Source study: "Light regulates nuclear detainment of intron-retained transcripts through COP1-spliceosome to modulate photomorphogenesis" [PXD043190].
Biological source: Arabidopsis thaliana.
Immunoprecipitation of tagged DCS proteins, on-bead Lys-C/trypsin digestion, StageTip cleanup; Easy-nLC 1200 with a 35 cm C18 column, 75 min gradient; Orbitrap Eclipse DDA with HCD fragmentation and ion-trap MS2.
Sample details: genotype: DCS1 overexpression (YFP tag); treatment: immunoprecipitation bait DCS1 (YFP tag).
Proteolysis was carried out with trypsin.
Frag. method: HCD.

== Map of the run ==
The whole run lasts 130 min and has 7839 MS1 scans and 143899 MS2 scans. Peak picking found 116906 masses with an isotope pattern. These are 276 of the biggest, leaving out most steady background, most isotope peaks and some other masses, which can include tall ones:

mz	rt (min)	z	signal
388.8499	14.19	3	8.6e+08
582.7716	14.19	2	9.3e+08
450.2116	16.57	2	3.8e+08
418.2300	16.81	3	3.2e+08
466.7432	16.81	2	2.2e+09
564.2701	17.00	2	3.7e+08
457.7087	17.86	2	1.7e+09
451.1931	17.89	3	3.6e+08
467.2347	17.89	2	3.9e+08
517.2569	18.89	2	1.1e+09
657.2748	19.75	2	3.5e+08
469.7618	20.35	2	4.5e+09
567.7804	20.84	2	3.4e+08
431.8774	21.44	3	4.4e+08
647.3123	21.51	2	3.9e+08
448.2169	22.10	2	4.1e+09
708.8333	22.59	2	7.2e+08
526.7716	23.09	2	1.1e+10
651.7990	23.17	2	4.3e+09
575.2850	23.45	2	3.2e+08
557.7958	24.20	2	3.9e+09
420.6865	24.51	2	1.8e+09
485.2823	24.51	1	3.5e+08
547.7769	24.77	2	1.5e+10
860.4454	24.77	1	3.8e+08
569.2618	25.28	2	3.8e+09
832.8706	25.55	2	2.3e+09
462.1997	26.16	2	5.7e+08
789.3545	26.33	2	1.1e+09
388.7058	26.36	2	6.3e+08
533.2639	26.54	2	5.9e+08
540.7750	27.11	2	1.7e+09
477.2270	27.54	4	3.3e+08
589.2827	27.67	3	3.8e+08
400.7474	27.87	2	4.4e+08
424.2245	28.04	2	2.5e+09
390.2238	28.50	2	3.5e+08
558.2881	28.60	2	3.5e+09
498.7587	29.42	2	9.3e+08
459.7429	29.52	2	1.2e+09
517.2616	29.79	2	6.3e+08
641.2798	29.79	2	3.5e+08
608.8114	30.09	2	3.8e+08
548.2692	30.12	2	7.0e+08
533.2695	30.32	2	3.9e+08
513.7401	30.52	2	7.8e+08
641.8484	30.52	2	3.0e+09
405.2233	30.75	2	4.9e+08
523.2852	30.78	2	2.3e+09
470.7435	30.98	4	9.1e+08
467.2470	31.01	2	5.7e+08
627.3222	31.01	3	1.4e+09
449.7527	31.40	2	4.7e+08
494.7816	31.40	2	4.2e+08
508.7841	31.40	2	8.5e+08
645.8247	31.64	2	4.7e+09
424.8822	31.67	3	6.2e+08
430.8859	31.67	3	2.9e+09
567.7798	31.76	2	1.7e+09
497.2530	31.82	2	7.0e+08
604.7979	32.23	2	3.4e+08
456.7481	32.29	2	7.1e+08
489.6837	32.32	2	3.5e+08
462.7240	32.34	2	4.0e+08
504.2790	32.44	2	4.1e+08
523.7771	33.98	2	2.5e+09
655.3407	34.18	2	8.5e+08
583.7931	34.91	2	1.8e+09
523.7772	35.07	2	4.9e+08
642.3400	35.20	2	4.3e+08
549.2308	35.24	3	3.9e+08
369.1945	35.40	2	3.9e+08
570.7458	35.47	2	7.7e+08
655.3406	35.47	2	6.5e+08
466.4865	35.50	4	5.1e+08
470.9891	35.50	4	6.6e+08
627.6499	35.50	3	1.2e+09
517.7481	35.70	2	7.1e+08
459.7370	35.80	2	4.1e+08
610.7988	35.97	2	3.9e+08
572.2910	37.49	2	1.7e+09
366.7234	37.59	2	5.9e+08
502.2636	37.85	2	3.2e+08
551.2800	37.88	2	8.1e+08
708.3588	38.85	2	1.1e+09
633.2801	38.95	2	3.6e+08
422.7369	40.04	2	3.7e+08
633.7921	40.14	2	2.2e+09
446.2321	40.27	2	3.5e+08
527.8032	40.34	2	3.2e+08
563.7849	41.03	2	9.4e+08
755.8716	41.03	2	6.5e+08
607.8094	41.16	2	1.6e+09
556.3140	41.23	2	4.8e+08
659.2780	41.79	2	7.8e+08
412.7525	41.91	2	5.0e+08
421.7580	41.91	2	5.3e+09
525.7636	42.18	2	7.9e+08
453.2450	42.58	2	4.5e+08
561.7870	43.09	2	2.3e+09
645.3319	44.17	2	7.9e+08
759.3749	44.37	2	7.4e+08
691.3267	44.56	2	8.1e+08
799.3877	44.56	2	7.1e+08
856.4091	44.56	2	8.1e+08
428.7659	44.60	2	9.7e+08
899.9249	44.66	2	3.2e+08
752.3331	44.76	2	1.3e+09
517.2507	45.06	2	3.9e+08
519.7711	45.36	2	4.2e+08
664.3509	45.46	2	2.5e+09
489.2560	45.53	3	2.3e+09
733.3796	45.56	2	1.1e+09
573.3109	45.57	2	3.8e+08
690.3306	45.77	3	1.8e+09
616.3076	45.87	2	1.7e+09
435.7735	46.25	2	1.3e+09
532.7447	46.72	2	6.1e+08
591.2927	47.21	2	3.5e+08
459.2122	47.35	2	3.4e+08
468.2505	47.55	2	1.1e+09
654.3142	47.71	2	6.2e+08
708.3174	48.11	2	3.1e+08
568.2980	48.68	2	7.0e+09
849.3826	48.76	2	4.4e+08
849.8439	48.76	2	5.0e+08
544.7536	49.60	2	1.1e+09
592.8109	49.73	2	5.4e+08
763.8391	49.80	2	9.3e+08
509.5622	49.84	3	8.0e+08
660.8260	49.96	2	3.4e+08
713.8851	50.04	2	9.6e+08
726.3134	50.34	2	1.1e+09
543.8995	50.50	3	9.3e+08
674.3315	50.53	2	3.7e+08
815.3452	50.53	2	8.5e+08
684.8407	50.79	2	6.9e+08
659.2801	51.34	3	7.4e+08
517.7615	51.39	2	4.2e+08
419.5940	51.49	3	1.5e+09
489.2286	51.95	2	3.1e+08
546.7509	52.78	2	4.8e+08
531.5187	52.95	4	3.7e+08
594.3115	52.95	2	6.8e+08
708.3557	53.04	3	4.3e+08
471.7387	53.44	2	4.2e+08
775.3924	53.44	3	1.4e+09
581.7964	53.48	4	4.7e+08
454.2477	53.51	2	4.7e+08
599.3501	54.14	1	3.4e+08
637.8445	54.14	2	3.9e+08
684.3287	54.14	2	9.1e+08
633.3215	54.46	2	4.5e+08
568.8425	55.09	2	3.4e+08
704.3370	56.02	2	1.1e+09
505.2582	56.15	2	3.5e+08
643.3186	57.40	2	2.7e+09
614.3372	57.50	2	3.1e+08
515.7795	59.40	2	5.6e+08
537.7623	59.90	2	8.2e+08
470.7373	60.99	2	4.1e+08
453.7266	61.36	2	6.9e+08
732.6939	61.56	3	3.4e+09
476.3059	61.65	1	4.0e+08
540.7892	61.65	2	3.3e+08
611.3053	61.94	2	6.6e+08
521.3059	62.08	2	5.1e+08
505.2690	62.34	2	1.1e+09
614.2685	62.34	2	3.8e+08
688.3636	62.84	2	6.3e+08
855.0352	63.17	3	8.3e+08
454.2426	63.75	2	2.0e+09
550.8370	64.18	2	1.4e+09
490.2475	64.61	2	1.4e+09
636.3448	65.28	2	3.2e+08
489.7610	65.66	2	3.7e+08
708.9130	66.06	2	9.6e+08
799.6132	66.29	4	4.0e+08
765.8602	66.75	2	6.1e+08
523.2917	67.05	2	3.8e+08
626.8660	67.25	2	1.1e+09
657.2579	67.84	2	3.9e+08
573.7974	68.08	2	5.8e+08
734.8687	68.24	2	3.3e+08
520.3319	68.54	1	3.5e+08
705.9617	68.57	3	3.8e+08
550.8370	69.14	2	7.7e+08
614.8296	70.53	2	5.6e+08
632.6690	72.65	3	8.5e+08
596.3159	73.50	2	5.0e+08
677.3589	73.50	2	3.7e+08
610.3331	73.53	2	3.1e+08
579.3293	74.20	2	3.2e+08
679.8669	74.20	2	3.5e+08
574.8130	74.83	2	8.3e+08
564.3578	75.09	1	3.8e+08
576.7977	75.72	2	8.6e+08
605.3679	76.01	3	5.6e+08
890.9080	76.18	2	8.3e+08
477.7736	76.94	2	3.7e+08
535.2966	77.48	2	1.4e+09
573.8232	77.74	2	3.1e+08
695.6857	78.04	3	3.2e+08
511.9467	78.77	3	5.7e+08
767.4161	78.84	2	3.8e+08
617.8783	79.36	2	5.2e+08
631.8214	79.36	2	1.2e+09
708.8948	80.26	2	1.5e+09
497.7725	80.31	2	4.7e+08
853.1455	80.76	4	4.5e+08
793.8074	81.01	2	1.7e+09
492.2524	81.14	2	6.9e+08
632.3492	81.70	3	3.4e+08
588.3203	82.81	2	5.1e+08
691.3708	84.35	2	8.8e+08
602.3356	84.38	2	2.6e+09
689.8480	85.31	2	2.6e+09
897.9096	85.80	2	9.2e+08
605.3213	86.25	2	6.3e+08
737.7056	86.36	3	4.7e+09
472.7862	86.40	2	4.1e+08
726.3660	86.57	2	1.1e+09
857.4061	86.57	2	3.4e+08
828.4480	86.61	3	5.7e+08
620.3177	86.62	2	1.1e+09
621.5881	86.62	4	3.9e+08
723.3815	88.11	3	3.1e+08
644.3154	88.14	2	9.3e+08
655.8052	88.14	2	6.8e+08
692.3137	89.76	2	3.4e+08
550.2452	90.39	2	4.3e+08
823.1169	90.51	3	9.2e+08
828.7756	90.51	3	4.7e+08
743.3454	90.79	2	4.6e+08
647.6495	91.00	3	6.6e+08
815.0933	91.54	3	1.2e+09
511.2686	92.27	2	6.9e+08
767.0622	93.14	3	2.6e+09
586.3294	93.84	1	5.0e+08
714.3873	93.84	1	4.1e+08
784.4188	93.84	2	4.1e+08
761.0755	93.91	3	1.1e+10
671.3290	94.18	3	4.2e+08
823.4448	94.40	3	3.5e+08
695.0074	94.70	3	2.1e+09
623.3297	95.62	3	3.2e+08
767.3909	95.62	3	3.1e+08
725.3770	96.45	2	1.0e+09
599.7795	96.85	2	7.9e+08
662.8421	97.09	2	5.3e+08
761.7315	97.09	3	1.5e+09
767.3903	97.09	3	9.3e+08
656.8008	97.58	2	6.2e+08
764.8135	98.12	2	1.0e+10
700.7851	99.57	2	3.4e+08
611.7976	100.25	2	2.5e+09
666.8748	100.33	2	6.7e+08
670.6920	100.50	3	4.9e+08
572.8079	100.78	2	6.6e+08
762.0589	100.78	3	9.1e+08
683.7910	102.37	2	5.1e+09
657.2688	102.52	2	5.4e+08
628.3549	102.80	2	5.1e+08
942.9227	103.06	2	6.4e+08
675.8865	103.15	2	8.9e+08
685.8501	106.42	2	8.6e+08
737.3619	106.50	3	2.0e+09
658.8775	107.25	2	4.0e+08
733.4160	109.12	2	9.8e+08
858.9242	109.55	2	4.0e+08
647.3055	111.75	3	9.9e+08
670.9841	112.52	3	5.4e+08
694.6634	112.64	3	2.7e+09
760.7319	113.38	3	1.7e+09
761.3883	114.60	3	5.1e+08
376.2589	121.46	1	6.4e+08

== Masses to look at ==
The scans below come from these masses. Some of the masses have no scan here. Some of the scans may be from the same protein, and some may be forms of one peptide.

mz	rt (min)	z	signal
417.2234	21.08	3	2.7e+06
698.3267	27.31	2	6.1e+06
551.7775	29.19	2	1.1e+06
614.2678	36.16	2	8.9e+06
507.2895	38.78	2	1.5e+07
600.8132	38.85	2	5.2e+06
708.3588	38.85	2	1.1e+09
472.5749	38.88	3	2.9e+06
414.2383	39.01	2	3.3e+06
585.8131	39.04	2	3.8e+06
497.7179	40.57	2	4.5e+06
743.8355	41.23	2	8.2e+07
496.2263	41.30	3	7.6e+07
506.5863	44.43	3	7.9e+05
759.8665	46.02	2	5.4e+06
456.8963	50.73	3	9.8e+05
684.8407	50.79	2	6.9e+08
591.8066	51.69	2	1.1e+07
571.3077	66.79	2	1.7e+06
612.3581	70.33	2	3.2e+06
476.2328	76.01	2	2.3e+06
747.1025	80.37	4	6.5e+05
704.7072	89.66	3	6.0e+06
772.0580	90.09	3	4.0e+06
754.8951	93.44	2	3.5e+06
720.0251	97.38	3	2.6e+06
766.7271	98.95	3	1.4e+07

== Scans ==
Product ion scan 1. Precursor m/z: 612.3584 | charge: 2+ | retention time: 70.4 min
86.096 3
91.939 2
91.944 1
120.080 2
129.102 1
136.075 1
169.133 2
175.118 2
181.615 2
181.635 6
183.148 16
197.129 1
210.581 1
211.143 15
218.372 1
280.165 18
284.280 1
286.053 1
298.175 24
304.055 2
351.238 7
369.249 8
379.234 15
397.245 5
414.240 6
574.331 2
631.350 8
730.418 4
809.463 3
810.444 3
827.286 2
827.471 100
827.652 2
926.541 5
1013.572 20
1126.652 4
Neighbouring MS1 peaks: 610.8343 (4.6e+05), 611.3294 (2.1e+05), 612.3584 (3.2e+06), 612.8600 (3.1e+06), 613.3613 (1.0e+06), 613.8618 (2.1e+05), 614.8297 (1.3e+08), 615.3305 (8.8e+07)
Fragment assignments: y1 +R (175.118) | y6 (574.331) | y7 +G (631.350) | y8 +V (730.418) | y9 +P (827.471) | y9^2 (414.240) | y10 +V (926.541) | y11 +S (1013.572) | y12 +L (1126.652) | b2 +PL (211.143) | b3 +S (298.175) | b4 +V (397.245) | y9-18 (809.463) | y9-17 (810.444) | b3-18 (280.165) | b4-18 (379.234) | a2 (183.148) | a4 (369.249) | VP-28 internal (169.133) | VP internal (197.129) | L/I immonium (86.096)
Possible peptides: {"PLSVPVGGATLGR": 0.99}

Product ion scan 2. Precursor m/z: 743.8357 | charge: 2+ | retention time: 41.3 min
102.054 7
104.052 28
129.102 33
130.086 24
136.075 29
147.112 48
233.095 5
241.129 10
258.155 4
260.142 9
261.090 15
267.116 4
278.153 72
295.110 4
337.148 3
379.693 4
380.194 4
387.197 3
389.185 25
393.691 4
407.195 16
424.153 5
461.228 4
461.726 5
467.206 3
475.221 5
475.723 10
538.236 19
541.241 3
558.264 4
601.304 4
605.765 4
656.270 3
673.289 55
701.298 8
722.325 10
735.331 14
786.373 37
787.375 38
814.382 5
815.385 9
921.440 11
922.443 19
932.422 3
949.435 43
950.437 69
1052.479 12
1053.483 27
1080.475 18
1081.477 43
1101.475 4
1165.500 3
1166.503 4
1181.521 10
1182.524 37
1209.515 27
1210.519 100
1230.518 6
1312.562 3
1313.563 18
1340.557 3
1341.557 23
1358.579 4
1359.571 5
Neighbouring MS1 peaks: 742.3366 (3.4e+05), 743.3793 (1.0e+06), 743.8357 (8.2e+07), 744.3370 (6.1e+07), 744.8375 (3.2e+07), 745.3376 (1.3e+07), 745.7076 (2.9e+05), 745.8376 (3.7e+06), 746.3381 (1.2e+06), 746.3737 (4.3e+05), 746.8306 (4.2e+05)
Fragment assignments: y1 +K (147.112) | y2 +M (278.153) | y3 +E (407.195) | y4 +M (538.236) | y5 +Y (701.298) | y6 +L (814.382) | b2 +TR (258.155) | b3 +E (387.197) | b5 +GN (558.264) | b6 +D (673.289) | b6^2 (337.148) | b7 +L (786.373) | b7^2 (393.691) | b8 +Y (949.435) | b8^2 (475.221) | b9 +M (1080.475) | b10 +E (1209.515) | b11 +M (1340.557) | y1-18 (129.102) | y1-17 (130.086) | y2-18 (260.142) | y3-18 (389.185) | b2-17 (241.129) | a8 (921.440) | a9 (1052.479) | a10 (1181.521) | a11 (1312.562) | ME-28 internal (233.095) | ME internal (261.090) | YM-28 internal (267.116) | YM internal (295.110) | YME internal (424.153) | E immonium (102.054) | M immonium (104.052) | Y immonium (136.075)
Possible peptides: {"TREGNDLYMEMK": 0.99}

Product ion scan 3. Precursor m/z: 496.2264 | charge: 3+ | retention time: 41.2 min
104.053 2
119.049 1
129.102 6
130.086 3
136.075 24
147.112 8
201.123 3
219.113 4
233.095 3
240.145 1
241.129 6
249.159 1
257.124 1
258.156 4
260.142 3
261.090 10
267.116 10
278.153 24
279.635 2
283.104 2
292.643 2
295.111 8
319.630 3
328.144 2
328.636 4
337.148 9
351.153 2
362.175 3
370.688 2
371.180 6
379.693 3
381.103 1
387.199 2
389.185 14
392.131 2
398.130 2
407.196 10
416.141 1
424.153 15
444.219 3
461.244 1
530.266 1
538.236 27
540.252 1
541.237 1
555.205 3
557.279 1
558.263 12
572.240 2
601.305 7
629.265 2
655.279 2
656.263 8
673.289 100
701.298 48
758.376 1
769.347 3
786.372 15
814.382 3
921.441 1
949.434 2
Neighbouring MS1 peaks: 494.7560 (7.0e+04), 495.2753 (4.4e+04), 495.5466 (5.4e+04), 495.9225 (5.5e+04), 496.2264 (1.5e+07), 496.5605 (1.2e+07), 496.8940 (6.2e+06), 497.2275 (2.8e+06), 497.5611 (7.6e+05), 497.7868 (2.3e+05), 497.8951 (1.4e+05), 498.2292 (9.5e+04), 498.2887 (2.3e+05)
The same neutral mass as scan 2, at another charge and at about the same time. Recurring here: scan 2's b7, b8, y1, y2, y3, y4, y5 and y6.
Fragment assignments: y1 +K (147.112) | y2 +M (278.153) | y3 +E (407.196) | y4 +M (538.236) | y5 +Y (701.298) | y5^2 (351.153) | y6 +L (814.382) | b2 +TR (258.156) | b3 +E (387.199) | b4 +G (444.219) | b5 +N (558.263) | b5^2 (279.635) | b6 +D (673.289) | b6^2 (337.148) | b7 +L (786.372) | b8 +Y (949.434) | y1-18 (129.102) | y1-17 (130.086) | y2-18 (260.142) | y3-18 (389.185) | b2-18 (240.145) | b2-17 (241.129) | b5-18 (540.252) | b5-17 (541.237) | b6-18 (655.279) | b6-17 (656.263) | b6-18^2 (328.144) | b6-17^2 (328.636) | b7-17 (769.347) | a5 (530.266) | a7 (758.376) | a8 (921.441) | ME-28 internal (233.095) | ME internal (261.090) | YM-28 internal (267.116) | YM internal (295.111) | MEM internal (392.131) | EGND internal (416.141) | YME internal (424.153) | M immonium (104.053) | Y immonium (136.075)
Possible peptides: {"TREGNDLYMEMK": 0.99}

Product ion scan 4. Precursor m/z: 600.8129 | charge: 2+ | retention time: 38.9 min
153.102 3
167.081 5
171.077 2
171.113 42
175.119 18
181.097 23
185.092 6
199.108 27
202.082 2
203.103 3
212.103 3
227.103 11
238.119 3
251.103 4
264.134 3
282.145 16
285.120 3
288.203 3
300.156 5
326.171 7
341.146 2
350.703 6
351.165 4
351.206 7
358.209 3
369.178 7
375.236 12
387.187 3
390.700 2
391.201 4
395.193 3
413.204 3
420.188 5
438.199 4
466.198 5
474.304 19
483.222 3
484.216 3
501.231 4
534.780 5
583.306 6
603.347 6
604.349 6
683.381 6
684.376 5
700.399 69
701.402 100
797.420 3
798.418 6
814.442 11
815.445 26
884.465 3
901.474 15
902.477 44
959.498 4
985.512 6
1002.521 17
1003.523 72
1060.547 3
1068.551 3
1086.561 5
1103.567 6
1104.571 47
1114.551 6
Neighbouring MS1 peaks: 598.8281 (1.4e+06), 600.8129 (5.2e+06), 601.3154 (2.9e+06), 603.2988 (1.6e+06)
Fragment assignments: y1 +R (175.119) | y2 +I (288.203) | y3 +S (375.236) | y4 +V (474.304) | y5 +E (603.347) | y6 +P (700.399) | y6^2 (350.703) | y7 +N (814.442) | y8 +S (901.474) | y9 +T (1002.521) | y10 +T (1103.567) | b2 +PT (199.108) | b3 +T (300.156) | b4 +S (387.187) | b5 +N (501.231) | y3-17 (358.209) | y7-17 (797.420) | b2-18 (181.097) | b3-18 (282.145) | b4-18 (369.178) | b5-18 (483.222) | a2 (171.113) | TT-18 internal (185.092) | SN internal (202.082) | TT internal (203.103) | NP internal (212.103) | PE internal (227.103) | PEV internal (326.171) | NPE internal (341.146) | PEVS internal (413.204)
Possible peptides: {"PTTSNPEVSIR": 0.99}

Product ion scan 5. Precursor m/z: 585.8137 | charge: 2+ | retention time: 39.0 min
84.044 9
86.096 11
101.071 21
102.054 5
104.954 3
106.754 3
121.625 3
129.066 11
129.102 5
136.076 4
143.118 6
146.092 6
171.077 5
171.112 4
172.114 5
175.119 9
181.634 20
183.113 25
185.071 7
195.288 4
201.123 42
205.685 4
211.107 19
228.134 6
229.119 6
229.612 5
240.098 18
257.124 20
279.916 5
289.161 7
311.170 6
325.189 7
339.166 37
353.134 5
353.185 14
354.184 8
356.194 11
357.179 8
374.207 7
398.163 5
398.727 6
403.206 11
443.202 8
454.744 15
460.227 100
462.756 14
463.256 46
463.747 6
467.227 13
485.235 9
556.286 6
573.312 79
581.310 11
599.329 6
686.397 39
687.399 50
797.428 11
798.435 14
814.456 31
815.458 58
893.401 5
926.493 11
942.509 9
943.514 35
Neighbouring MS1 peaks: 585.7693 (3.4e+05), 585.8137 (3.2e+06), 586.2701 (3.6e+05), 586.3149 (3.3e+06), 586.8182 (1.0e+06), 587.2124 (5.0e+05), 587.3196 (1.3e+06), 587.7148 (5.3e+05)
Fragment assignments: y1 +R (175.119) | y2 +N (289.161) | y3 +N (403.206) | y4 +G (460.227) | y5 +L (573.312) | y6 +L (686.397) | y7 +Q (814.456) | y8 +Q (942.509) | b2 +EV (229.119) | b3 +Q (357.179) | b4 +Q (485.235) | y4-17 (443.202) | y5-17 (556.286) | y7-17 (797.428) | b2-18 (211.107) | b3-18 (339.166) | b4-18 (467.227) | a1 (102.054) | a2 (201.123) | LG-28 internal (143.118) | LG internal (171.112) | VQ internal (228.134) | QQ internal (257.124) | VQQ internal (356.194) | E-18 immonium (84.044) | L/I immonium (86.096) | Q immonium (101.071)
Possible peptides: {"EVQQLLGNNR": 0.99}

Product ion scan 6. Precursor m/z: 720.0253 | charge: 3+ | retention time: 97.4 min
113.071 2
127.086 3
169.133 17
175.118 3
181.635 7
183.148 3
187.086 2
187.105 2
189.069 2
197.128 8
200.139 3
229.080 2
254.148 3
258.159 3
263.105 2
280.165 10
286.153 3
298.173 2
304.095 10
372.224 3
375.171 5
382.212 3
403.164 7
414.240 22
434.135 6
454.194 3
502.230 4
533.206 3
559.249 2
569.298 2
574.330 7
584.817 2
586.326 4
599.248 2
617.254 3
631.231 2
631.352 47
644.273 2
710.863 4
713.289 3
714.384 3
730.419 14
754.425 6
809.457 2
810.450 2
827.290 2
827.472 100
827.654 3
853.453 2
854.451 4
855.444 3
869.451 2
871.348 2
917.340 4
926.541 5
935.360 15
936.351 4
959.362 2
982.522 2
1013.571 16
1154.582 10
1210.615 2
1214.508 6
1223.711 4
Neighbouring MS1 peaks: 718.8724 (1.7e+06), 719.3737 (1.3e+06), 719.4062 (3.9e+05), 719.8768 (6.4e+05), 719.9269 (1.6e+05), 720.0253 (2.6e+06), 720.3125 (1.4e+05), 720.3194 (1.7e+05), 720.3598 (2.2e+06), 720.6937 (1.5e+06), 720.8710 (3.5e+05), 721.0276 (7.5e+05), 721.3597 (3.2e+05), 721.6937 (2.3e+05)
Relative to scan 1, this peptide measures about 934.35 Da heavier. The peaks in common include scan 1's y1, y6, y7, y8, y9, y9^2, y10 and y11.
Fragment assignments: y1 +R (175.118) | y6 (574.330) | y7 +G (631.352) | y8 +V (730.419) | y9 +P (827.472) | y9^2 (414.240) | y10 +V (926.541) | y11 +S (1013.571) | y13 +PL (1223.711) | b2 +GM (189.069) | b3 +D (304.095) | b4 +V (403.164) | b5 +V (502.230) | b6 +D (617.254) | b9 +M(+15.99)GN (935.360) | y9-18 (809.457) | y9-17 (810.450) | y18-18^2 (869.451) | b6-18 (599.248) | b9-18 (917.340) | b12-18 (1214.508) | a4 (375.171) | VP-28 internal (169.133) | VP internal (197.128) | PVG internal (254.148) | PLS-18 internal (280.165) | PLS internal (298.173) | DM(+15.99)GN internal (434.135)
Possible peptides: {"GMDVVDM(+15.99)GNPLSVPVGGATLGR": 0.99}

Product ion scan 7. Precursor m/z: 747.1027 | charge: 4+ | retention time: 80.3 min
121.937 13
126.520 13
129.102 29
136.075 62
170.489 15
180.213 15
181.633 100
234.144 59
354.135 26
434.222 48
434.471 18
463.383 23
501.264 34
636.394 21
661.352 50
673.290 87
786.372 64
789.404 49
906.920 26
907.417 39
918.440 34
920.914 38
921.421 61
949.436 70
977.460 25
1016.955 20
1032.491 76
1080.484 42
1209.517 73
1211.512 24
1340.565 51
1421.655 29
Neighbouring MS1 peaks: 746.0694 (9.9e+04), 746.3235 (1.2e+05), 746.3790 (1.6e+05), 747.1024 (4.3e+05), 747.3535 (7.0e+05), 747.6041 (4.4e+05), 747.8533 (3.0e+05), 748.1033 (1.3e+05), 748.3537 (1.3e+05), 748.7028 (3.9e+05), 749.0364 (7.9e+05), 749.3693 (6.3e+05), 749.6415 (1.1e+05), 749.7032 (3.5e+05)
Fragment assignments: y2 +SK (234.144) | y4 +AE (434.222) | y6 +NL (661.352) | y7 +Q (789.404) | y8 +E (918.440) | y9 +N (1032.491) | b6 (673.290) | b7 +L (786.372) | b8 +Y (949.436) | b9 +M (1080.484) | b10 +E (1209.517) | b11 +M (1340.565) | b16^2 (920.914) | b17^2 +I (977.460) | y1-18 (129.102) | b21-17^2 (1211.512) | Y immonium (136.075) | b16^2 13C (921.421)
Possible peptides: {"TREGNDLYMEMKESGVINEQNLAESK": 0.50, "TREGNDLYMEMKESGVINEQNIAESK": 0.50}
The sequence fits with Ile and with Leu.

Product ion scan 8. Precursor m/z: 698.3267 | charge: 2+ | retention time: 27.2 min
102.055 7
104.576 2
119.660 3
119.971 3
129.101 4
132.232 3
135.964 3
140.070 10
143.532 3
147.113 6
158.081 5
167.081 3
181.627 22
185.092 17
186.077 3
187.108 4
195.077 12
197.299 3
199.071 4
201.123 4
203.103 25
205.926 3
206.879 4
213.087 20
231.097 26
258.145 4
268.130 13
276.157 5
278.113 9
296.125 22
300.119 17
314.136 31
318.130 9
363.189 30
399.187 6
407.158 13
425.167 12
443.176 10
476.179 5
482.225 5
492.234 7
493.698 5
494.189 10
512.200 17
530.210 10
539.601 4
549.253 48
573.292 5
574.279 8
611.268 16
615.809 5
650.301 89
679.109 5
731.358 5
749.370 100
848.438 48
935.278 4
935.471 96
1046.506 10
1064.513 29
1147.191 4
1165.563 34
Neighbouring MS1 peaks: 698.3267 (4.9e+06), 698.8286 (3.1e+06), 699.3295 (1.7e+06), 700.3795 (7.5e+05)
Fragment assignments: y1 +K (147.113) | y2 +E (276.157) | y3 +S (363.189) | y4 +E (492.234) | y5 +G (549.253) | y6 +T (650.301) | y7 +V (749.370) | y8 +V (848.438) | y9 +S (935.471) | y10 +E (1064.513) | y11 +T (1165.563) | b2 +ET (231.097) | y1-18 (129.101) | y2-18 (258.145) | y7-18 (731.358) | y10-18 (1046.506) | y11-18^2 (574.279) | b2-18 (213.087) | b3-18 (314.136) | b4-18 (443.176) | b5-18 (530.210) | a1 (102.055) | a2 (203.103) | SV internal (187.108) | VT internal (201.123) | TES-18 internal (300.119) | TES internal (318.130)
Possible peptides: {"ETTESVVTGESEK": 0.99}

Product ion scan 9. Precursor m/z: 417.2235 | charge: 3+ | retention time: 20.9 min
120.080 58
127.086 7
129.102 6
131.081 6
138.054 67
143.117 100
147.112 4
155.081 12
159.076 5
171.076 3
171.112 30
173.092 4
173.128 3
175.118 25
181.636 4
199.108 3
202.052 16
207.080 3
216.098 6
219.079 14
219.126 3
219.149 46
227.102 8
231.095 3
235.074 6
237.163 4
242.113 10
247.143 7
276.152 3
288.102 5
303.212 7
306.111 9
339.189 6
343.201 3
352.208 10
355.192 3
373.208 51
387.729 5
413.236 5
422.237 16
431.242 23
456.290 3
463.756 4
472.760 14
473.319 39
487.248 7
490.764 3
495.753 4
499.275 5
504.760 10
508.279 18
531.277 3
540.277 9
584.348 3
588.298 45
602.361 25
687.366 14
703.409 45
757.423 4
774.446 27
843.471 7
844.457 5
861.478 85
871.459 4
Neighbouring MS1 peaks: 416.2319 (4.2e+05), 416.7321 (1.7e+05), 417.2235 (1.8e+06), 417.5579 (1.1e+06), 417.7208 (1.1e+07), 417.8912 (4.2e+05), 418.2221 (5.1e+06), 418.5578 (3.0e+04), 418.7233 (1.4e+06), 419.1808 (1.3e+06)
Fragment assignments: y1 +R (175.118) | y2 +K (303.212) | y4 +GL (473.319) | y4^2 (237.163) | y5 +E (602.361) | y6 +T (703.409) | y6^2 (352.208) | y7 +A (774.446) | y7^2 (387.729) | y8 +S (861.478) | y8^2 (431.242) | y9^2 +M(+15.99) (504.760) | y10^2 +A (540.277) | b2 +AV (171.112) | y4-17 (456.290) | y5-18 (584.348) | y6-18^2 (343.201) | y7-17 (757.423) | y8-18 (843.471) | y8-17 (844.457) | y8-18^2 (422.237) | y9-64^2 (472.760) | y9-18^2 (495.753) | y10-64^2 (508.279) | y10-18^2 (531.277) | a2 (143.117) | SA-28 internal (131.081) | AT-18 internal (155.081) | SA internal (159.076) | AT internal (173.092) | M(+15.99)S-28 internal (207.080) | AM(+15.99) internal (219.079) | TE internal (231.095) | M(+15.99)S internal (235.074) | AM(+15.99)S-18 internal (288.102) | AM(+15.99)S internal (306.111)
Possible peptides: {"AVAM(+15.99)SATEGLKR": 0.99}

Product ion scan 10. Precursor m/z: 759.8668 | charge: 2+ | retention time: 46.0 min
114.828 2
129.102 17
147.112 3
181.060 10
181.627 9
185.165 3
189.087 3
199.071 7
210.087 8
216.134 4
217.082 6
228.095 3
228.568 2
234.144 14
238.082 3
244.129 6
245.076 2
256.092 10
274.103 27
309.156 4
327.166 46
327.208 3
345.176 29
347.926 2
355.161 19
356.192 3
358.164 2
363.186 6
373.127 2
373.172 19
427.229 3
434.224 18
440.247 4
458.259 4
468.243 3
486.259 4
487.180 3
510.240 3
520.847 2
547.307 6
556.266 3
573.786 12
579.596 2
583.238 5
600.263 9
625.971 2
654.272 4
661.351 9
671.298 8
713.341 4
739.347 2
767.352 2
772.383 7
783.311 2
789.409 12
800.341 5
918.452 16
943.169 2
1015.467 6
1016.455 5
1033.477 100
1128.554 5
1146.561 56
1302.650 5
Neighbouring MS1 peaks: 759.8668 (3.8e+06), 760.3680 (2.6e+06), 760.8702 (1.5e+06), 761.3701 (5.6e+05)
Fragment assignments: y1 +K (147.112) | y2 +S (234.144) | y3 +E (363.186) | y4 +A (434.224) | y5 +L (547.307) | y6 +N (661.351) | y7 +Q (789.409) | y8 +E (918.452) | y9 +N(+0.98) (1033.477) | y10 +I (1146.561) | y10^2 (573.786) | y12 +GV (1302.650) | b2 +ES (217.082) | b3 +G (274.103) | b4 +V (373.172) | b5 +I (486.259) | y1-18 (129.102) | y2-18 (216.134) | y3-18 (345.176) | y7-17 (772.383) | y9-18 (1015.467) | y9-17 (1016.455) | y10-18 (1128.554) | b2-18 (199.071) | b3-18 (256.092) | b4-18 (355.161) | b5-18 (468.243) | a2 (189.087) | a5 (458.259) | SGV internal (244.129) | N(+0.98)E internal (245.076) | QNL internal (356.192) | QNLA internal (427.229) | N(+0.98)EQN internal (487.180)
Possible peptides: {"ESGVIN(+0.98)EQNLAESK": 0.50, "ESGVIN(+0.98)EQNIAESK": 0.50}
The sequence fits with Ile and with Leu.

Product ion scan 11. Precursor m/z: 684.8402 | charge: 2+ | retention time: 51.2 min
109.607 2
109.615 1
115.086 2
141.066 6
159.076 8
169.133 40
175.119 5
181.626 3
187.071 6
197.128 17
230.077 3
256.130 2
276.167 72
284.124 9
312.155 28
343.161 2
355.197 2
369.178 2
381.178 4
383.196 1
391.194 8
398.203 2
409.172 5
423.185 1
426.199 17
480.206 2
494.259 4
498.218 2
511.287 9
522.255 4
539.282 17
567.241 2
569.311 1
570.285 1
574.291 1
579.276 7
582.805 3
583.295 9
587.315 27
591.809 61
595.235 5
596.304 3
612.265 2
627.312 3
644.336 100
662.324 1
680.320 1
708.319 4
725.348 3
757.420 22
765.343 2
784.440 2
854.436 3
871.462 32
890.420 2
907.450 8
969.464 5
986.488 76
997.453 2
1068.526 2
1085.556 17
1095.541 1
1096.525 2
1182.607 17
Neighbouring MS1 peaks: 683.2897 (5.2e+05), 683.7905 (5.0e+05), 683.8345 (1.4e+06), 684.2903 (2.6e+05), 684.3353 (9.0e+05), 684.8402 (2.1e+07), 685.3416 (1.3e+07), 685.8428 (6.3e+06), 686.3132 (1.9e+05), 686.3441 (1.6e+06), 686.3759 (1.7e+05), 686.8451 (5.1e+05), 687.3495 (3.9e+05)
Fragment assignments: y1 +R (175.119) | y2 +T (276.167) | y3 +D (391.194) | y5 +PV (587.315) | y6 +G (644.336) | y7 +L (757.420) | y8 +N (871.462) | y9 +D (986.488) | y10 +V (1085.556) | y11 +P (1182.607) | y11^2 (591.809) | b2 +GE (187.071) | b3 +P (284.124) | b4 +V (383.196) | b5 +D (498.218) | b6 +N (612.265) | b7 +L (725.348) | y5-17 (570.285) | y6-17 (627.312) | y8-17 (854.436) | y9-17 (969.464) | y10-17 (1068.526) | y11-18^2 (582.805) | y11-17^2 (583.295) | b5-18 (480.206) | b6-17 (595.235) | b7-17 (708.319) | b8-17 (765.343) | a2 (159.076) | a3 (256.130) | a4 (355.197) | PV-28 internal (169.133) | PV internal (197.128) | DN internal (230.077) | PVD internal (312.155) | DNL internal (343.161) | GPVD internal (369.178) | PVDN internal (426.199) | PVDNL internal (539.282) | PVDNLG internal (596.304)
Possible peptides: {"GEPVDNLGPVDTR": 0.99}

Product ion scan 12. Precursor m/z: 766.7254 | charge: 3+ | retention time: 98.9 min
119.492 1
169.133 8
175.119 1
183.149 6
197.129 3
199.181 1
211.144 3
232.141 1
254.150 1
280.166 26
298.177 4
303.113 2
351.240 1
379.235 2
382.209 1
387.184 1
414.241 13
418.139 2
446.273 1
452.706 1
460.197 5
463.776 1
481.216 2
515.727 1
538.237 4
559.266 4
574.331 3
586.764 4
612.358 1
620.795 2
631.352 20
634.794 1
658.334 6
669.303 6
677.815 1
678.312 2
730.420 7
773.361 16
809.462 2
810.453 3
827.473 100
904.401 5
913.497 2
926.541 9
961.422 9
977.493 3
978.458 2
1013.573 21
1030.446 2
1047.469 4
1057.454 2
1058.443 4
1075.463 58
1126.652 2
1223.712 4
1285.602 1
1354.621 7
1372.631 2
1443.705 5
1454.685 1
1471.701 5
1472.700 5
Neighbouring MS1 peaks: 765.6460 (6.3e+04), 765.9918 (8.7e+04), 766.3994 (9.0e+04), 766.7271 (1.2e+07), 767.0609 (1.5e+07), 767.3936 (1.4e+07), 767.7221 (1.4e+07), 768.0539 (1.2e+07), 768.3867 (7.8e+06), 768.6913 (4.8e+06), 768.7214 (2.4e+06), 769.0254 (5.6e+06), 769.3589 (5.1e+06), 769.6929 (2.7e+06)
Compared with scan 1, this peptide measures about 1074.45 Da heavier. Recurring here: that scan's y6, y7, y8, y9, y9^2, y10, y11 and y12. Moved by the same mass: that scan's b2 to 1285.602 (b12 here), b3 to 1372.631 (b13 here), b4 to 1471.701 (b14 here).
Fragment assignments: y1 +R (175.119) | y2 +G (232.141) | y4 +TL (446.273) | y6 +GA (574.331) | y7 +G (631.352) | y8 +V (730.420) | y9 +P (827.473) | y9^2 (414.241) | y10 +V (926.541) | y10^2 (463.776) | y11 +S (1013.573) | y12 +L (1126.652) | y13 +P (1223.712) | y13^2 (612.358) | b4 (460.197) | b5 +V (559.266) | b6 +V (658.334) | b7 +D (773.361) | b7^2 (387.184) | b8 +M (904.401) | b8^2 (452.706) | b9 +G (961.422) | b9^2 (481.216) | b10 +N (1075.463) | b10^2 (538.237) | b11^2 +P (586.764) | b12 +L (1285.602) | b13 +S (1372.631) | b14 +V (1471.701) | y9-18 (809.462) | y9-17 (810.453) | b10-18 (1057.454) | b10-17 (1058.443) | b12-17^2 (634.794) | b13-18 (1354.621) | b13-18^2 (677.815) | b13-17^2 (678.312) | b14-17 (1454.685) | a10 (1047.469) | a14 (1443.705) | VP-28 internal (169.133) | PL-28 internal (183.149) | VP internal (197.129) | PL internal (211.144) | PVG internal (254.150) | PLS-18 internal (280.166) | PLS internal (298.177) | MGN internal (303.113) | GNPL internal (382.209) | DMGN internal (418.139) | b14 13C (1472.700)
Possible peptides: {"RGMDVVDMGNPLSVPVGGATLGR": 0.99}

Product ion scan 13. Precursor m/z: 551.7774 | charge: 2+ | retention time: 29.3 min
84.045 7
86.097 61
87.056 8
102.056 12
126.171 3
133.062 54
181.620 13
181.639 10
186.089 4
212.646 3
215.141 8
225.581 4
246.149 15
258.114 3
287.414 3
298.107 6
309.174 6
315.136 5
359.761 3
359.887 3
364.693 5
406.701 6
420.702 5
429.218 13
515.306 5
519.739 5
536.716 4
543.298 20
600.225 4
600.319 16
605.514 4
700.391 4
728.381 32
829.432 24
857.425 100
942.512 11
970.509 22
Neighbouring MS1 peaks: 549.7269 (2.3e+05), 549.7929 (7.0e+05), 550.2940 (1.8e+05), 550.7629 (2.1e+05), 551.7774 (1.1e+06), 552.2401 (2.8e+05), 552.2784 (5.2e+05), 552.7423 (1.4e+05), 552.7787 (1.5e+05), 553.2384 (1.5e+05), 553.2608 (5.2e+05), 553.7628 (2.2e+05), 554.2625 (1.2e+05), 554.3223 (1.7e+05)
Fragment assignments: y1 +N (133.062) | y2 +I (246.149) | b5 (543.298) | b6 +G (600.319) | b7 +Q (728.381) | b7^2 (364.693) | b8 +E (857.425) | b8^2 (429.218) | b9 +I (970.509) | b8-17^2 (420.702) | a8 (829.432) | a9 (942.512) | GQ internal (186.089) | TL internal (215.141) | QE internal (258.114) | GQE internal (315.136) | E-18 immonium (84.045) | L/I immonium (86.097) | N immonium (87.056) | E immonium (102.056)
Possible peptides: {"GRDTLGQEIN": 0.99}

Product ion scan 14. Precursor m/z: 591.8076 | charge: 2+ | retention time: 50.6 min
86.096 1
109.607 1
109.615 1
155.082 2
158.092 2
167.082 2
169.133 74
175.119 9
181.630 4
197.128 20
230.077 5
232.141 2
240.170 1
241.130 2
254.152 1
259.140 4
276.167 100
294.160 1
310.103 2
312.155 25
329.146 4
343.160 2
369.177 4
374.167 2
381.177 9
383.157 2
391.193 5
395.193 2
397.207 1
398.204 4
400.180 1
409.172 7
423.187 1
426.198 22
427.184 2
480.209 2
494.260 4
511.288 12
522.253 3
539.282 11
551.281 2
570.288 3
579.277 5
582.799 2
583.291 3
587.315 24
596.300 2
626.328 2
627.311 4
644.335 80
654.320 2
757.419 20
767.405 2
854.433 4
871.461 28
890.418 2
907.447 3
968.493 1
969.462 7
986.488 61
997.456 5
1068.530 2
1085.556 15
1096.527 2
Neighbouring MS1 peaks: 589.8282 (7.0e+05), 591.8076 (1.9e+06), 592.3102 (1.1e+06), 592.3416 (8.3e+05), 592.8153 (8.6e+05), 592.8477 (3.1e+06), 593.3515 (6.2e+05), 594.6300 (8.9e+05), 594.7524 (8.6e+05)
Relative to scan 11, this peptide measures about 186.07 Da lighter. Shared peaks include scan 11's y2, y3, y5, y6, y7, y8, y9 and y10. Moved by the same mass: that scan's b4 to 197.128 (b2 here), b5 to 312.155 (b3 here), b6 to 426.198 (b4 here), b7 to 539.282 (b5 here).
Fragment assignments: y1 +R (175.119) | y2 +T (276.167) | y3 +D (391.193) | y5 +PV (587.315) | y5^2 (294.160) | y6 +G (644.335) | y7 +L (757.419) | y8 +N (871.461) | y9 +D (986.488) | y10 +V (1085.556) | b2 +PV (197.128) | b3 +D (312.155) | b4 +N (426.198) | b5 +L (539.282) | b6 +G (596.300) | b9 +PVD (907.447) | y1-17 (158.092) | y2-17 (259.140) | y3-17 (374.167) | y5-17 (570.288) | y6-18 (626.328) | y6-17 (627.311) | y8-17 (854.433) | y9-17 (969.462) | y10-17 (1068.530) | b4-17 (409.172) | b5-17 (522.253) | b6-17 (579.277) | b9-17 (890.418) | a2 (169.133) | a4 (398.204) | a5 (511.288) | p-18^2 (582.799) | p-17^2 (583.291) | GP internal (155.082) | DN internal (230.077) | GPV internal (254.152) | VDN internal (329.146) | DNL internal (343.160) | GPVD internal (369.177) | DNLG internal (400.180) | L/I immonium (86.096)
Possible peptides: {"PVDNLGPVDTR": 0.99}

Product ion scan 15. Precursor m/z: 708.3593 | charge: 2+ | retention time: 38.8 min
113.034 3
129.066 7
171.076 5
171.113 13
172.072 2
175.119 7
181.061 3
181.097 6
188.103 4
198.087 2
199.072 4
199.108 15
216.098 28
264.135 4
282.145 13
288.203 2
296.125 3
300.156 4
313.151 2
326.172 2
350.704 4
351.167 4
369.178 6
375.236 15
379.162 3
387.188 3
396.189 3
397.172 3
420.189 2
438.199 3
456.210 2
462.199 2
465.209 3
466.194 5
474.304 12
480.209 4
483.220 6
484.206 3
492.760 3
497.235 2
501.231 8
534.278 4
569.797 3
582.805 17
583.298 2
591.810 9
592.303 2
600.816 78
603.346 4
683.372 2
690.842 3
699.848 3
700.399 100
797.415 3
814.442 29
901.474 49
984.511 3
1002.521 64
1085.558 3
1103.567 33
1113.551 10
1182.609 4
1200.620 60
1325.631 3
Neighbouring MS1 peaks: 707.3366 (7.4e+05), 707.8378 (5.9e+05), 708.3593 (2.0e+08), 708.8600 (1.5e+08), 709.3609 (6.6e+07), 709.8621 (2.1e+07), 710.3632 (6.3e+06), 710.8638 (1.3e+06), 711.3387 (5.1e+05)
Against scan 4, the neutral mass is about 215.09 Da heavier. The two peak together, so the shorter may have broken off the longer in the ion source. The peaks in common include that scan's y4, y5, y6, y6^2, y7, y8, y9 and y10.
Fragment assignments: y1 +R (175.119) | y2 +I (288.203) | y3 +S (375.236) | y4 +V (474.304) | y5 +E (603.346) | y6 +P (700.399) | y6^2 (350.704) | y7 +N (814.442) | y8 +S (901.474) | y9 +T (1002.521) | y10 +T (1103.567) | y11 +P (1200.620) | y11^2 (600.816) | b2 +TN (216.098) | b3 +P (313.151) | y6-17 (683.372) | y7-17 (797.415) | y9-18 (984.511) | y9-18^2 (492.760) | y10-18 (1085.558) | y11-18 (1182.609) | y11-18^2 (591.810) | y11-17^2 (592.303) | b2-18 (198.087) | b2-17 (199.072) | b3-17 (296.125) | b4-18 (396.189) | b4-17 (397.172) | b5-18 (497.235) | a2 (188.103) | p-17^2 (699.848) | PT-28 internal (171.113) | PT-18 internal (181.097) | PT internal (199.108) | PTT-18 internal (282.145) | PTT internal (300.156) | PEV internal (326.172) | PTTS internal (387.188) | PTTSN internal (501.231)
Possible peptides: {"TNPTTSNPEVSIR": 0.99}

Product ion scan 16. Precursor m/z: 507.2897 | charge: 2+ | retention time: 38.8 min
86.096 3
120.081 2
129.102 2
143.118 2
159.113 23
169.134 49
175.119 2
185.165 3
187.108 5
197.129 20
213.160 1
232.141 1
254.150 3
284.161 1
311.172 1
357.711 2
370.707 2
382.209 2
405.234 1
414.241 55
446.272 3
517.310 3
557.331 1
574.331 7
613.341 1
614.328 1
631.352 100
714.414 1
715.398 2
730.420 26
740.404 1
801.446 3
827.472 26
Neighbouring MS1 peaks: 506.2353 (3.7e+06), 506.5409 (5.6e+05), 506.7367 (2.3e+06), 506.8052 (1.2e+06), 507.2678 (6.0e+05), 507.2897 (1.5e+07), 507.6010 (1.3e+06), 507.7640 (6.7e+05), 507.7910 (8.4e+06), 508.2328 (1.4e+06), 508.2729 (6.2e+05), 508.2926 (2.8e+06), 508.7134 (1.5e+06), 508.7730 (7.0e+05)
Compared with scan 1, the neutral mass is about 210.14 Da lighter. Recurring here: that scan's y1, y6, y7, y8, y9 and y9^2. Shifted by that mass: scan 1's b4 to 187.108 (b2 here).
Fragment assignments: y1 +R (175.119) | y2 +G (232.141) | y4 +TL (446.272) | y5 +A (517.310) | y6 +G (574.331) | y7 +G (631.352) | y8 +V (730.420) | y9 +P (827.472) | y9^2 (414.241) | b2 +SV (187.108) | b3 +P (284.161) | y7-18 (613.341) | y7-17 (614.328) | y9-18^2 (405.234) | a2 (159.113) | VP-28 internal (169.134) | VP internal (197.129) | PVG internal (254.150) | PVGG internal (311.172) | PVGGA internal (382.209) | L/I immonium (86.096)
Possible peptides: {"SVPVGGATLGR": 0.99}

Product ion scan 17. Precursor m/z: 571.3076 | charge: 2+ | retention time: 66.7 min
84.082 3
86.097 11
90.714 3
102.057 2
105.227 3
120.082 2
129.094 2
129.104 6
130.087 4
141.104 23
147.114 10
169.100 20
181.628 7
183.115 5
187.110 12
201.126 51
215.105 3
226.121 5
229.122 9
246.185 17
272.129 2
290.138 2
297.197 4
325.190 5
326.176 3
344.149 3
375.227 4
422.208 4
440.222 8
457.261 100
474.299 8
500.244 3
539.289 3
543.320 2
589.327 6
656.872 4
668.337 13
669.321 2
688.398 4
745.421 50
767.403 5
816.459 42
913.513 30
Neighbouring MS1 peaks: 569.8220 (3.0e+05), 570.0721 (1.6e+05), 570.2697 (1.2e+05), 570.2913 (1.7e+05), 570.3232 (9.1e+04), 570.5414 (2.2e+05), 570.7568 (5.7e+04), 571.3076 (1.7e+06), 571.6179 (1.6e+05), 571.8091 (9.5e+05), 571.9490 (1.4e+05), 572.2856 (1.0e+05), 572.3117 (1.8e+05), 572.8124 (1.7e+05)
Fragment assignments: y1 +K (147.114) | y2 +V (246.185) | y3 +E (375.227) | y4 +V (474.299) | y5 +D (589.327) | y6 +V (688.398) | y7 +G (745.421) | y8 +A (816.459) | y9 +P (913.513) | y9^2 (457.261) | b2 +DL (229.122) | b3 +P (326.176) | b7 (668.337) | b8 +V (767.403) | y1-18 (129.104) | y1-17 (130.087) | a2 (201.126) | PA-28 internal (141.104) | PA internal (169.100) | VD-28 internal (187.110) | VD internal (215.105) | PAG internal (226.121) | GVD internal (272.129) | PAGV internal (325.190) | DVE internal (344.149) | PAGVD internal (440.222) | PAGVDV internal (539.289) | K-17 immonium (84.082) | L/I immonium (86.097) | E immonium (102.057)
Possible peptides: {"DLPAGVDVEVK": 0.99}

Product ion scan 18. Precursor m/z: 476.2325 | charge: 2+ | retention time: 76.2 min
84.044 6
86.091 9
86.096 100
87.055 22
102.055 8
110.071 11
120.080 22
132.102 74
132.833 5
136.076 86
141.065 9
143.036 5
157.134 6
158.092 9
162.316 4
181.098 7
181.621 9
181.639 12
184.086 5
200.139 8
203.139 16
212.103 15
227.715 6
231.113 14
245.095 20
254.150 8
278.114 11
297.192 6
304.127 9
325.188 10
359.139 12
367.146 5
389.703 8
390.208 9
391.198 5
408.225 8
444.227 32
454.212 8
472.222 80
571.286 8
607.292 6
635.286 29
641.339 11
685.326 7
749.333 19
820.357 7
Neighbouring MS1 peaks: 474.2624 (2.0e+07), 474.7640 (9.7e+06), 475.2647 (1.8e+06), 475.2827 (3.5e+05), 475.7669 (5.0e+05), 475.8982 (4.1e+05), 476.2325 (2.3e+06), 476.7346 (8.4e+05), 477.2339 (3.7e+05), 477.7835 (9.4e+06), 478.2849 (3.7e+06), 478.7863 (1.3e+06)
Fragment assignments: y1 +L (132.102) | y2 +A (203.139) | b2 +M(+15.99)P (245.095) | b3 +N (359.139) | b4 +I (472.222) | b5 +Y (635.286) | b6 +N (749.333) | b7 +A (820.357) | b2-64 (181.098) | b4-64 (408.225) | b4-18 (454.212) | b5-64 (571.286) | b6-64 (685.326) | a4 (444.227) | a5 (607.292) | PN internal (212.103) | YN internal (278.114) | PNI internal (325.188) | NIY internal (391.198) | L/I immonium (86.096) | N immonium (87.055) | Y immonium (136.076)
Possible peptides: {"M(+15.99)PNIYNAL": 0.98}

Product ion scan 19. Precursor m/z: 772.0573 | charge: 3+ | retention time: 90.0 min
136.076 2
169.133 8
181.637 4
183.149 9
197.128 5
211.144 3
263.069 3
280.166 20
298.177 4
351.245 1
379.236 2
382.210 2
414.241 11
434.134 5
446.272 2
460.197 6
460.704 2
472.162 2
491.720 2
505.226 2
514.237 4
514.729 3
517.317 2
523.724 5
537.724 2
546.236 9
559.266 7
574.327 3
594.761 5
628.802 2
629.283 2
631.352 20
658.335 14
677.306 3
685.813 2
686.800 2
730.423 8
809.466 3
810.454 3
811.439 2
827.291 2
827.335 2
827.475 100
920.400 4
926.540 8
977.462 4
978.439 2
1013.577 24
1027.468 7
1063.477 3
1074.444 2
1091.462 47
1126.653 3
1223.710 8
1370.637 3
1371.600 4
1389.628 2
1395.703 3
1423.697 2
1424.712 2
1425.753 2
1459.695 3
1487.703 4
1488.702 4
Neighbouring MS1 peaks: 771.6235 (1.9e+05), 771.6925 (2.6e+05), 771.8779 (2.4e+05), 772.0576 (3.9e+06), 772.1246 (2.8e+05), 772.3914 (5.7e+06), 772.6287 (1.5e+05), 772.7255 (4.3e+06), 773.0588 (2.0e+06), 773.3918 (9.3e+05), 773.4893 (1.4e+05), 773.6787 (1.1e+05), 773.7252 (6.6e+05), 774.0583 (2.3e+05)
Relative to scan 12, the neutral mass is about 16.00 Da heavier. Shared peaks include that scan's y7, y8, y9, y9^2, y10, y11, y12 and y13. Moved by the same mass, divided by the ion's charge: scan 12's b8 to 920.400, b8^2 to 460.704, b10 to 1091.462, b10^2 to 546.236, b11^2 to 594.761.
Fragment assignments: y4 (446.272) | y6 +GA (574.327) | y7 +G (631.352) | y8 +V (730.423) | y9 +P (827.475) | y9^2 (414.241) | y10 +V (926.540) | y11 +S (1013.577) | y12 +L (1126.653) | y13 +P (1223.710) | b4 (460.197) | b5 +V (559.266) | b6 +V (658.335) | b8 +DM(+15.99) (920.400) | b8^2 (460.704) | b10 +GN (1091.462) | b10^2 (546.236) | b11^2 +P (594.761) | b14 +LSV (1487.703) | y9-18 (809.466) | y9-17 (810.454) | b10-64 (1027.468) | b10-17 (1074.444) | b10-17^2 (537.724) | b13-17 (1371.600) | b13-18^2 (685.813) | b14-64 (1423.697) | VP-28 internal (169.133) | PL-28 internal (183.149) | VP internal (197.128) | PL internal (211.144) | DM(+15.99) internal (263.069) | PLS-18 internal (280.166) | PLS internal (298.177) | GNPL internal (382.210) | DM(+15.99)GN internal (434.134) | b14-64 13C (1424.712) | b14 13C (1488.702)
Possible peptides: {"RGMDVVDM(+15.99)GNPLSVPVGGATLGR": 0.99}

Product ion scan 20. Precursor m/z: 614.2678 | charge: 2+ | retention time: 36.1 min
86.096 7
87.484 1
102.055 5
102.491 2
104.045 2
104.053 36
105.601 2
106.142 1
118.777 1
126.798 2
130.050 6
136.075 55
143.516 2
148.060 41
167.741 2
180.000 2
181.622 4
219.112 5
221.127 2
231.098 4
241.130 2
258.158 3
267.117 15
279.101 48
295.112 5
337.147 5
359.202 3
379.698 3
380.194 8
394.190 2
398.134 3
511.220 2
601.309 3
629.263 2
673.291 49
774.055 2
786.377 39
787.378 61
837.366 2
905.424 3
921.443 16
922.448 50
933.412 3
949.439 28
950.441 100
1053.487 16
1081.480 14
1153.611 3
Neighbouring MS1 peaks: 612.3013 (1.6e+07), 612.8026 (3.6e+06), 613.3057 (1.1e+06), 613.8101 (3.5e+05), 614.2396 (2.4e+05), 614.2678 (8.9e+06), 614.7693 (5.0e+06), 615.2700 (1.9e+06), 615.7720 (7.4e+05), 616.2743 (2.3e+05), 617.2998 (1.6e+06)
Against scan 2, the neutral mass is about 259.14 Da lighter. Recurring here: that scan's b2, b6, b6^2, b7 and b8. Moved by the same mass: that scan's y3 to 148.060 (y1 here), y4 to 279.101 (y2 here).
Fragment assignments: y1 +E (148.060) | y2 +M (279.101) | b2 +TR (258.158) | b6 (673.291) | b6^2 (337.147) | b7 +L (786.377) | b8 +Y (949.439) | y1-18 (130.050) | b2-17 (241.130) | a3 (359.202) | a8 (921.443) | YM-28 internal (267.117) | YM internal (295.112) | L/I immonium (86.096) | E immonium (102.055) | M immonium (104.053) | Y immonium (136.075)
Possible peptides: {"TREGNDLYME": 0.99}

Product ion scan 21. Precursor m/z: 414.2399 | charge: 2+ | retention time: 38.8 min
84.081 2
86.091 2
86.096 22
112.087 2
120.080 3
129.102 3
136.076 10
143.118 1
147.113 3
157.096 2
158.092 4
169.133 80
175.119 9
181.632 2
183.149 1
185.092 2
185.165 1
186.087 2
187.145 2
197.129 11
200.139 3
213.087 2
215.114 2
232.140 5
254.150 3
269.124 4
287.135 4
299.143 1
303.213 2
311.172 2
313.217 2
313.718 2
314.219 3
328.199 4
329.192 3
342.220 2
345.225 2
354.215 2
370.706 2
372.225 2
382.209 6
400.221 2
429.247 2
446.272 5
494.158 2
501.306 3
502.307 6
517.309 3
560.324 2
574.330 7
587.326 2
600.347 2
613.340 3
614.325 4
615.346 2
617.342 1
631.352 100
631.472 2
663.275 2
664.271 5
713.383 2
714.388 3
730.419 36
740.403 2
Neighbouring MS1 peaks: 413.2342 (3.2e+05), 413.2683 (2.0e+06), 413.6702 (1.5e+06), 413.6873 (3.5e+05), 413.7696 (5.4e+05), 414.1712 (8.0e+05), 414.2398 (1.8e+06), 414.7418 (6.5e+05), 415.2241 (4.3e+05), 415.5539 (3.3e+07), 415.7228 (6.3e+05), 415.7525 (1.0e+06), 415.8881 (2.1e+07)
Against scan 16, the neutral mass is about 186.10 Da lighter. Shared peaks include that scan's y1, y2, y4, y5, y6, y7 and y8.
Fragment assignments: y1 +R (175.119) | y2 +G (232.140) | y3 +L (345.225) | y4 +T (446.272) | y5 +A (517.309) | y6 +G (574.330) | y7 +G (631.352) | y8 +V (730.419) | b2 +PV (197.129) | b3 +G (254.150) | b4 +G (311.172) | b5 +A (382.209) | y1-17 (158.092) | y2-17 (215.114) | y3-17 (328.199) | y4-17 (429.247) | y7-18 (613.340) | y7-17 (614.325) | a2 (169.133) | a5 (354.215) | VG-28 internal (129.102) | VG internal (157.096) | GGA internal (186.087) | GGAT internal (287.135) | L/I immonium (86.096) | R-17 immonium (112.087)
Possible peptides: {"PVGGATLGR": 0.99}

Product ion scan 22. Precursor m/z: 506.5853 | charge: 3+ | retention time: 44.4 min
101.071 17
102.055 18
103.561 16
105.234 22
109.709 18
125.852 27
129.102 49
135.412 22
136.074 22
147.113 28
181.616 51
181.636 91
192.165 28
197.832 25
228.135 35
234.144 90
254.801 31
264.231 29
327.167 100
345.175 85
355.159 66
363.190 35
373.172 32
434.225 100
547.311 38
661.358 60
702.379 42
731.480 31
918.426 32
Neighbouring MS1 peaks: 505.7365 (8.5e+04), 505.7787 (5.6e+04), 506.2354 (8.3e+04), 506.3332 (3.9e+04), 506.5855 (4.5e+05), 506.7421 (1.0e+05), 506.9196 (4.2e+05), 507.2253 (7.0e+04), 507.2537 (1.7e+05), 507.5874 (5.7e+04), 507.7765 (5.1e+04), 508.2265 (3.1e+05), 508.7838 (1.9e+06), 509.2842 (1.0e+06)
Fragment assignments: y1 +K (147.113) | y2 +S (234.144) | y3 +E (363.190) | y4 +A (434.225) | y5 +L (547.311) | y6 +N (661.358) | b4 (373.172) | y1-18 (129.102) | y3-18 (345.175) | b4-18 (355.159) | a1 (102.055) | IN internal (228.135) | Q immonium (101.071)
Possible peptides: {"ESGVINEQNLAESK": 0.50, "ESGVINEQNIAESK": 0.50}
The sequence fits with Ile and with Leu.

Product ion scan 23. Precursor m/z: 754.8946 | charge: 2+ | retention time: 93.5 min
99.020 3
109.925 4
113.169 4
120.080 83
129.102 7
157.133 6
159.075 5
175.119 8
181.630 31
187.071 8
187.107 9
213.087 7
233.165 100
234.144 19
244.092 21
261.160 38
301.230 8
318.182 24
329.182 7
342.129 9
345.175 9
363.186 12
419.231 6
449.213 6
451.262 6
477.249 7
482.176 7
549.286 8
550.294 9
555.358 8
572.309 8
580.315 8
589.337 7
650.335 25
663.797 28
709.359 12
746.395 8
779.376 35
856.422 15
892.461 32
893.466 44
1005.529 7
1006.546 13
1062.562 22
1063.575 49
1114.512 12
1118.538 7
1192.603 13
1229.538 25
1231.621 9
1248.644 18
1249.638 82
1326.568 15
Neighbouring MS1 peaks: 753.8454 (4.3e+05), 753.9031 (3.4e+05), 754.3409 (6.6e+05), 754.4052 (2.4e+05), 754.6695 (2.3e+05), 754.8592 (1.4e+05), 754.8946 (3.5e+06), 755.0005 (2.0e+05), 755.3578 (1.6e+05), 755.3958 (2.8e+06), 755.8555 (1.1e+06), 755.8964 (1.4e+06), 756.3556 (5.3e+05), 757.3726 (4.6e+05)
Fragment assignments: y2 +SK (234.144) | y3 +E (363.186) | y5 +SV (549.286) | y6 +T (650.335) | y7 +E (779.376) | y8 +I (892.461) | y10 +GL (1062.562) | b2 +FL (261.160) | b3 +G (318.182) | y1-18 (129.102) | y3-18 (345.175) | a2 (233.165) | GE-28 internal (159.075) | GE internal (187.071) | SV internal (187.107) | GEG internal (244.092) | F immonium (120.080)
Possible peptides: {"FLGEGLIETSVESK": 0.99}

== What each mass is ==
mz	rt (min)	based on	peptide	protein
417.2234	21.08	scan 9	AVAM(+15.99)SATEGLKR	atpB
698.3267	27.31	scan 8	ETTESVVTGESEK	T6K12.12
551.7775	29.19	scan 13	GRDTLGQEIN	atpB
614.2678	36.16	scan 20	TREGNDLYME	atpB
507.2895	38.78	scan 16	SVPVGGATLGR	atpB
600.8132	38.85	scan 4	PTTSNPEVSIR	atpB
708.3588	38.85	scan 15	TNPTTSNPEVSIR	atpB
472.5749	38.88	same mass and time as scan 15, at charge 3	TNPTTSNPEVSIR	atpB
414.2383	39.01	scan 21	PVGGATLGR	atpB
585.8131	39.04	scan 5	EVQQLLGNNR	atpB
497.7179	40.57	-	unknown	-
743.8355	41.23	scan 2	TREGNDLYMEMK	atpB
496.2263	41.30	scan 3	TREGNDLYMEMK	atpB
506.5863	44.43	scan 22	ESGVINEQNLAESK (I or L uncertain)	atpB
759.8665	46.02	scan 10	ESGVIN(+0.98)EQNLAESK (I or L uncertain)	atpB
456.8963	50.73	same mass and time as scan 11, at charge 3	GEPVDNLGPVDTR	atpB
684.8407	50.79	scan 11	GEPVDNLGPVDTR	atpB
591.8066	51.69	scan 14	PVDNLGPVDTR	atpB
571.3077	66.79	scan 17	DLPAGVDVEVK	RPS10
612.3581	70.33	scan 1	PLSVPVGGATLGR	atpB
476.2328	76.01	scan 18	M(+15.99)PNIYNAL	atpB
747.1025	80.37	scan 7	TREGNDLYMEMKESGVINEQNLAESK (I or L uncertain)	atpB
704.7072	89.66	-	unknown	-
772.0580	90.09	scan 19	RGMDVVDM(+15.99)GNPLSVPVGGATLGR	atpB
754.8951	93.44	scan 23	FLGEGLIETSVESK	T6K12.12
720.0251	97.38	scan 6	GMDVVDM(+15.99)GNPLSVPVGGATLGR	atpB
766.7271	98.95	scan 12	RGMDVVDMGNPLSVPVGGATLGR	atpB

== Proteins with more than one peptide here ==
- Scans 1, 2, 3, 4, 5, 6, 7, 9, 10, 11, 12, 13, 14, 15, 16, 18, 19, 20, 21 and 22: 17 peptides of ATP synthase subunit beta, chloroplastic (atpB, P19366). These scans cover residues 3-15, 40-47, 51-60, 64-73, 76-109, 115-127 and 206-231 of its 498 residues.
- Scans 8 and 23: 2 peptides of T6K12.12 protein (T6K12.12, Q9M8Y2). These scans cover residues 618-644 of its 913 residues.